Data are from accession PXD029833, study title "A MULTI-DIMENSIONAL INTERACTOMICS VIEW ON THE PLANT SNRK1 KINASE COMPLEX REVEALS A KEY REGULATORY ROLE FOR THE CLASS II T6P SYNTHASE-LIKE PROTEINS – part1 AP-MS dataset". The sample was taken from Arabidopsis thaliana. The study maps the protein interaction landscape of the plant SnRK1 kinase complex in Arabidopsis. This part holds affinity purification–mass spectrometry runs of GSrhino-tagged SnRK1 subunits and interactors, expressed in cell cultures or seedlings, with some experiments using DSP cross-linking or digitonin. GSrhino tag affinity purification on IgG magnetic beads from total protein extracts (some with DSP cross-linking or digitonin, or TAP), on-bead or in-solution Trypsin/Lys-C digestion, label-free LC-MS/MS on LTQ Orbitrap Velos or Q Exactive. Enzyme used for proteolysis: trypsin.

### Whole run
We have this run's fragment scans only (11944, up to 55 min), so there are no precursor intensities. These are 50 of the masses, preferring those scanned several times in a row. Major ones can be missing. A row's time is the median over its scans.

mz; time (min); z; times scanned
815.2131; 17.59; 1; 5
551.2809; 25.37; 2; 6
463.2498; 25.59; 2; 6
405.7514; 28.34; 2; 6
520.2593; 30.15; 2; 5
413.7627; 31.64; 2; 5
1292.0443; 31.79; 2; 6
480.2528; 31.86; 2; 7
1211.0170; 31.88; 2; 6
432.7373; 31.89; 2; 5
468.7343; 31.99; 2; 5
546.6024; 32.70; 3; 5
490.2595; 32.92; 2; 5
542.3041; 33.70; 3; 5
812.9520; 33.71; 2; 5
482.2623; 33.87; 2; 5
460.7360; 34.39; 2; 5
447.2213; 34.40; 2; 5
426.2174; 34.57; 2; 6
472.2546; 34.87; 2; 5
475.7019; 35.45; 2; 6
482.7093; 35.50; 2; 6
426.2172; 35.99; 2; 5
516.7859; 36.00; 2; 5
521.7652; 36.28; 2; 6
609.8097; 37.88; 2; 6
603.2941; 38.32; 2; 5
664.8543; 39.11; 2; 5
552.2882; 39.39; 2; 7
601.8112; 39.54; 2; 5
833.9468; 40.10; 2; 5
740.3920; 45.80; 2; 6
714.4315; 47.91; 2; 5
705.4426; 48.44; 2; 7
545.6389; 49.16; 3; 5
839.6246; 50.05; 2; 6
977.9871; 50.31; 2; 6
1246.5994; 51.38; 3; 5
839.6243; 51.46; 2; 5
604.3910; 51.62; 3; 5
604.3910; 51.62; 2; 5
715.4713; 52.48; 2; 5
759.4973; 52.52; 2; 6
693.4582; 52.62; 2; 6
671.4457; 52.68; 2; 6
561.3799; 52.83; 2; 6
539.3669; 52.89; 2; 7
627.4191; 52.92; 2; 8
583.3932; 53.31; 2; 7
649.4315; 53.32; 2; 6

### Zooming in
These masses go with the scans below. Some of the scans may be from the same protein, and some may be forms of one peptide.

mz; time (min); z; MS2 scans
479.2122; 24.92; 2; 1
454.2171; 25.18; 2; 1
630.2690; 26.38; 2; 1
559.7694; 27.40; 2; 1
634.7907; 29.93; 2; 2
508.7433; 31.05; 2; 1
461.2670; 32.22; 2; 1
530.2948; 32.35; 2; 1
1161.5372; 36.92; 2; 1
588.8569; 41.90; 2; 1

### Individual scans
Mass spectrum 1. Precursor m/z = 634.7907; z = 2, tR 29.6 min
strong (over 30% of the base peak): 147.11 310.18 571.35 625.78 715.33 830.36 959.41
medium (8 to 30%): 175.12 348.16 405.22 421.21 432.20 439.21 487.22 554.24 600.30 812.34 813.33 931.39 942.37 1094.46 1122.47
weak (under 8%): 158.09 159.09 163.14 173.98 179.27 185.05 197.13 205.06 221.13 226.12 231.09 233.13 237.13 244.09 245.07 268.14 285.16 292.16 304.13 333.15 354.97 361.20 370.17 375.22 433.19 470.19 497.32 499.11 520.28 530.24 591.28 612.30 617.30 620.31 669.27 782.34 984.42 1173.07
ID: QRSDLDDEYK
Confidence: 99%
From: CBF1-interacting co-repressor CIR N-terminal domain-containing protein (AN1_LOCUS10939, A0A654F1U4)
Peak identities: 147.11: y(1) | 245.07: internal DE | 268.14: b(2)-NH3 | 285.16: b(2) | 292.16: y(2)-H2O | 310.18: y(2) | 421.21: y(3)-H2O | 439.21: y(3) | 470.19: b(4)-NH3 | 487.22: b(4) | 554.24: y(4) | 600.30: b(5) | 625.78: precursor-H2O++ | 669.27: y(5) | 715.33: b(6) | 782.34: y(6) | 812.34: b(7)-H2O | 813.33: b(7)-NH3 | 830.36: b(7) | 942.37: b(8)-NH3 | 959.41: b(8) | 984.42: y(8) | 1094.46: a(9) | 1122.47: b(9)

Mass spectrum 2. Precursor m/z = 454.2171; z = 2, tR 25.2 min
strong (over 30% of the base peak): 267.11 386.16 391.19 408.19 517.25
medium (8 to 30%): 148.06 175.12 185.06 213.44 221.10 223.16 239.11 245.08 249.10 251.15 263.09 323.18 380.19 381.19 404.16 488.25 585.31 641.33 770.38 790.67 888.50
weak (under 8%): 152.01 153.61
ID: HEHIKDE
Confidence: 99%
From: Universal stress protein PHOS32 (PHOS32, Q8VYN9) (or a close relative)
Peak identities: 148.06: y(1) | 223.16: internal HI-CO | 239.11: a(2) | 245.08: y(2)-H2O | 249.10: b(2)-H2O | 251.15: internal HI | 263.09: y(2) | 267.11: b(2) | 323.18: b(5)++ | 380.19: internal EHI | 386.16: b(3)-H2O | 391.19: y(3) | 404.16: b(3) | 517.25: b(4) | 641.33: y(5) | 770.38: y(6)

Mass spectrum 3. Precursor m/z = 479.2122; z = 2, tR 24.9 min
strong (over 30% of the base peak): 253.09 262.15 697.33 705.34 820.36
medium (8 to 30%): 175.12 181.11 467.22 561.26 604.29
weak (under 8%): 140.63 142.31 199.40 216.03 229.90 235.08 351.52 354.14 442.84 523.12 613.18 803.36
ID: HDTHYER
Confidence: 99%
From: CBF1-interacting co-repressor CIR N-terminal domain-containing protein (AN1_LOCUS10939, A0A654F1U4)
Peak identities: 175.12: y(1) | 235.08: b(2)-H2O | 253.09: b(2) | 354.14: b(3) | 467.22: y(3) | 604.29: y(4) | 705.34: y(5) | 820.36: y(6)

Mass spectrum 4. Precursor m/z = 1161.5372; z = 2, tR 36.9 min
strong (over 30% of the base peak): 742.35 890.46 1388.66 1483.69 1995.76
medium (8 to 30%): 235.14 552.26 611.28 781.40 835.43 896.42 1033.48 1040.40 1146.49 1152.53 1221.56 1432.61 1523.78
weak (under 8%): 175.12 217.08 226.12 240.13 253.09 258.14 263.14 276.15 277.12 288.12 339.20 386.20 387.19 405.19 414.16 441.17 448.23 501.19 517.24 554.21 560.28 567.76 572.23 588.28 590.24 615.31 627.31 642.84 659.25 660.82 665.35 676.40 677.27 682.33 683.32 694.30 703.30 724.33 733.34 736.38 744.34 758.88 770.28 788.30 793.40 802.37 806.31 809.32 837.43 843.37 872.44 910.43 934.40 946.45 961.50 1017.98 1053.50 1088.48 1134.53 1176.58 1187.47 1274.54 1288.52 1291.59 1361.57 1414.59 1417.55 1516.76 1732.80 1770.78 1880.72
ID: SEAGSSASEKPDQSAPGALFEEK
Confidence: 99%
From: CBF1-interacting co-repressor CIR N-terminal domain-containing protein (AN1_LOCUS10939, A0A654F1U4)
Peak identities: 217.08: b(2) | 226.12: internal APG | 258.14: y(2)-H2O | 276.15: y(2) | 288.12: b(3) | 339.20: internal PGAL | 387.19: y(3)-H2O | 405.19: y(3) | 414.16: b(5)-H2O | 501.19: b(6)-H2O | 552.26: y(4) | 572.23: b(7)-H2O | 590.24: b(7) | 615.31: internal PGALFE | 659.25: b(8)-H2O | 665.35: y(5) | 677.27: b(8) | 736.38: y(6) | 758.88: y(14)++ | 788.30: b(9)-H2O | 793.40: y(7) | 806.31: b(9) | 872.44: y(8)-H2O | 890.46: y(8) | 934.40: b(10) | 961.50: y(9) | 1017.98: y(20)++ | 1053.50: y(21)++ | 1088.48: b(22)++ | 1146.49: b(12) | 1152.53: precursor-H2O++ | 1176.58: y(11) | 1274.54: b(13) | 1291.59: y(12) | 1361.57: b(14) | 1388.66: y(13) | 1414.59: b(15)-H2O | 1432.61: b(15) | 1516.76: y(14)

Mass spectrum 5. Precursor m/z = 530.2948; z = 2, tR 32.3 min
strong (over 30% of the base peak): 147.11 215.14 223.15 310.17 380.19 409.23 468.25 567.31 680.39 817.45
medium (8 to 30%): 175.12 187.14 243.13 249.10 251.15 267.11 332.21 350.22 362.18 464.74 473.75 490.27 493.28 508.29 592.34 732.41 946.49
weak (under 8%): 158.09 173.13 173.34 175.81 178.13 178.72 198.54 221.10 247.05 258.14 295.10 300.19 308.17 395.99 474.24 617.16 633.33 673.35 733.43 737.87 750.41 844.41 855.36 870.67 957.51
ID: HELIIGSYK
Confidence: 95%
From: Pectate lyase (C24_LOCUS21132, A0A5S9Y1B0)
Peak identities: 147.11: y(1) | 215.14: internal EL-CO | 243.13: internal EL | 249.10: b(2)-H2O | 258.14: internal IGS | 267.11: b(2) | 310.17: y(2) | 362.18: b(3)-H2O | 380.19: b(3) | 493.28: b(4) | 567.31: y(5) | 680.39: y(6) | 732.41: b(7)-H2O | 750.41: b(7)

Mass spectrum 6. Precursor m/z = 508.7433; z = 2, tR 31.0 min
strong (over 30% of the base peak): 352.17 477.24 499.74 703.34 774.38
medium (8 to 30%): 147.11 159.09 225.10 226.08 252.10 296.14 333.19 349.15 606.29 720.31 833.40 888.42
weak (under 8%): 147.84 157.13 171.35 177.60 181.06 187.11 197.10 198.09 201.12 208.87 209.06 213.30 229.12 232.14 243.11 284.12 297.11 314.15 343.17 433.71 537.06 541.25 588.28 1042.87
ID: QNAPEGSWK
Confidence: 99%
From: RanBP2-type zinc finger protein At1g67325 (At1g67325, Q8GZ43)
Peak identities: 147.11: y(1) | 159.09: Imm-W | 225.10: b(2)-H2O | 226.08: b(2)-NH3 | 243.11: b(2) | 284.12: internal PEG | 296.14: b(3)-H2O | 297.11: b(3)-NH3 | 314.15: b(3) | 333.19: y(2) | 343.17: y(6)-H2O++ | 352.17: y(6)++ | 477.24: y(4) | 499.74: precursor-H2O++ | 588.28: y(5)-H2O | 606.29: y(5) | 703.34: y(6) | 774.38: y(7) | 888.42: y(8)

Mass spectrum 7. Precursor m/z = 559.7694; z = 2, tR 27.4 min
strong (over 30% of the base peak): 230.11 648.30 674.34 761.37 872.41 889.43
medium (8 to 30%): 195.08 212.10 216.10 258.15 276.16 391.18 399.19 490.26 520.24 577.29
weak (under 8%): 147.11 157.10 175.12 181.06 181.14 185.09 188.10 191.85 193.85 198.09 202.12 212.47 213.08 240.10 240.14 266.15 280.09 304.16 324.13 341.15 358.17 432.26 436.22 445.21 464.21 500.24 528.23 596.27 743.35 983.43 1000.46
ID: TQQSPSVDEK
Confidence: 99%
From: WD-40 repeat-containing protein MSI4 (MSI4, O22607)
Peak identities: 147.11: y(1) | 157.10: internal SP-CO | 185.09: internal SP | 188.10: internal QS-CO | 198.09: internal QS-H2O | 202.12: a(2) | 212.10: b(2)-H2O | 216.10: internal QS | 230.11: b(2) | 258.15: y(2)-H2O | 276.16: y(2) | 341.15: b(3)-NH3 | 358.17: b(3) | 391.18: y(3) | 399.19: internal PSVD | 436.22: y(8)-H2O++ | 445.21: b(4) | 490.26: y(4) | 500.24: y(9)-H2O++ | 528.23: internal PSVDE | 577.29: y(5) | 674.34: y(6) | 743.35: y(7)-H2O | 761.37: y(7) | 872.41: y(8)-NH3 | 889.43: y(8) | 1000.46: y(9)-NH3

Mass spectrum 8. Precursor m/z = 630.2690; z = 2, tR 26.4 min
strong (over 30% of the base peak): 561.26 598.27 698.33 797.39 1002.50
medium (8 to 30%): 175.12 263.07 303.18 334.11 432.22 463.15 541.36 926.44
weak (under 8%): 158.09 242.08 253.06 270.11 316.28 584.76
ID: M(ox)DAEVHEEQR
Confidence: 99%
From: CBF1-interacting co-repressor CIR N-terminal domain-containing protein (AN1_LOCUS10939, A0A654F1U4)
Peak identities: 158.09: y(1)-NH3 | 175.12: y(1) | 263.07: b(2) | 270.11: b(3)-CH4SO | 303.18: y(2) | 334.11: b(3) | 432.22: y(3) | 463.15: b(4) | 561.26: y(4) | 598.27: precursor-CH4SO++ | 698.33: y(5) | 797.39: y(6) | 926.44: y(7)

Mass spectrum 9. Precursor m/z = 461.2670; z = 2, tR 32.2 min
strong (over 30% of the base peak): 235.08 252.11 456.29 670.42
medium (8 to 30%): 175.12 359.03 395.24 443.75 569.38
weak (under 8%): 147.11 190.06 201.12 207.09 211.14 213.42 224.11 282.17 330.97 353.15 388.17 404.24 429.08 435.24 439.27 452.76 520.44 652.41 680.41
ID: NHTLPLAR
Confidence: 99%
From: Nuclear transcription factor Y subunit C-2 (NFYC2, Q8LCG7)
Peak identities: 175.12: y(1) | 211.14: internal LP | 224.11: a(2) | 235.08: b(2)-NH3 | 252.11: b(2) | 353.15: b(3) | 395.24: y(7)-H2O++ | 404.24: y(7)++ | 439.27: y(4)-NH3 | 456.29: y(4) | 569.38: y(5) | 652.41: y(6)-H2O | 670.42: y(6)

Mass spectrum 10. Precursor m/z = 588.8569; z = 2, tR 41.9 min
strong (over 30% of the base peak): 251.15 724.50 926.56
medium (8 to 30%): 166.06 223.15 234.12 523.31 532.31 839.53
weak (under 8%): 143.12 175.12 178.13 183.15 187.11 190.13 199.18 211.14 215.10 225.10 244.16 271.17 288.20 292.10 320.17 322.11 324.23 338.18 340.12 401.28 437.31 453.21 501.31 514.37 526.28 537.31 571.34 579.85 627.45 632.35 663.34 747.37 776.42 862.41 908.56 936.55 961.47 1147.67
ID: LHSDPLLLIR
Confidence: 99%
From: CBF1-interacting co-repressor CIR N-terminal domain-containing protein (AN1_LOCUS10939, A0A654F1U4)
Peak identities: 175.12: y(1) | 183.15: internal PL-CO | 211.14: internal PL | 223.15: a(2) | 225.10: internal HS | 251.15: b(2) | 271.17: y(2)-NH3 | 288.20: y(2) | 320.17: b(3)-H2O | 322.11: internal HSD-H2O | 324.23: internal PLL | 338.18: b(3) | 340.12: internal HSD | 401.28: y(3) | 437.31: internal PLLL | 453.21: b(4) | 514.37: y(4) | 523.31: y(9)-H2O++ | 532.31: y(9)++ | 579.85: precursor-H2O++ | 627.45: y(5) | 663.34: b(6) | 724.50: y(6) | 776.42: b(7) | 839.53: y(7) | 908.56: y(8)-H2O | 926.56: y(8)

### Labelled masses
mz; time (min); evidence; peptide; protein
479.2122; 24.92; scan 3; HDTHYER; CBF1-interacting co-repressor CIR N-terminal domain-containing protein (A0A654F1U4)
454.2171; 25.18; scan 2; HEHIKDE; PHOS32 (or a close relative)
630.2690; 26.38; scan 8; M(ox)DAEVHEEQR; CBF1-interacting co-repressor CIR N-terminal domain-containing protein (A0A654F1U4)
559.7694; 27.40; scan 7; TQQSPSVDEK; MSI4
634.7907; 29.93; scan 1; QRSDLDDEYK; CBF1-interacting co-repressor CIR N-terminal domain-containing protein (A0A654F1U4)
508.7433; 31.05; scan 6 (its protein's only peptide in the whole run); QNAPEGSWK; At1g67325 (rests on one peptide)
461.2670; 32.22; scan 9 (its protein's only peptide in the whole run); NHTLPLAR; NFYC2 (rests on one peptide)
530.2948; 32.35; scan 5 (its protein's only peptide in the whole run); HELIIGSYK; Pectate lyase (A0A5S9Y1B0) (rests on one peptide)
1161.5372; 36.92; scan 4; SEAGSSASEKPDQSAPGALFEEK; CBF1-interacting co-repressor CIR N-terminal domain-containing protein (A0A654F1U4)
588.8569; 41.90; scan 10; LHSDPLLLIR; CBF1-interacting co-repressor CIR N-terminal domain-containing protein (A0A654F1U4)

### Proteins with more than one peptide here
- Scans 1, 3, 4, 8 and 10: 5 peptides of CBF1-interacting co-repressor CIR N-terminal domain-containing protein (AN1_LOCUS10939, A0A654F1U4). These scans cover residues 100-122, 133-142, 267-273, 316-325 and 415-424 of its 493 residues.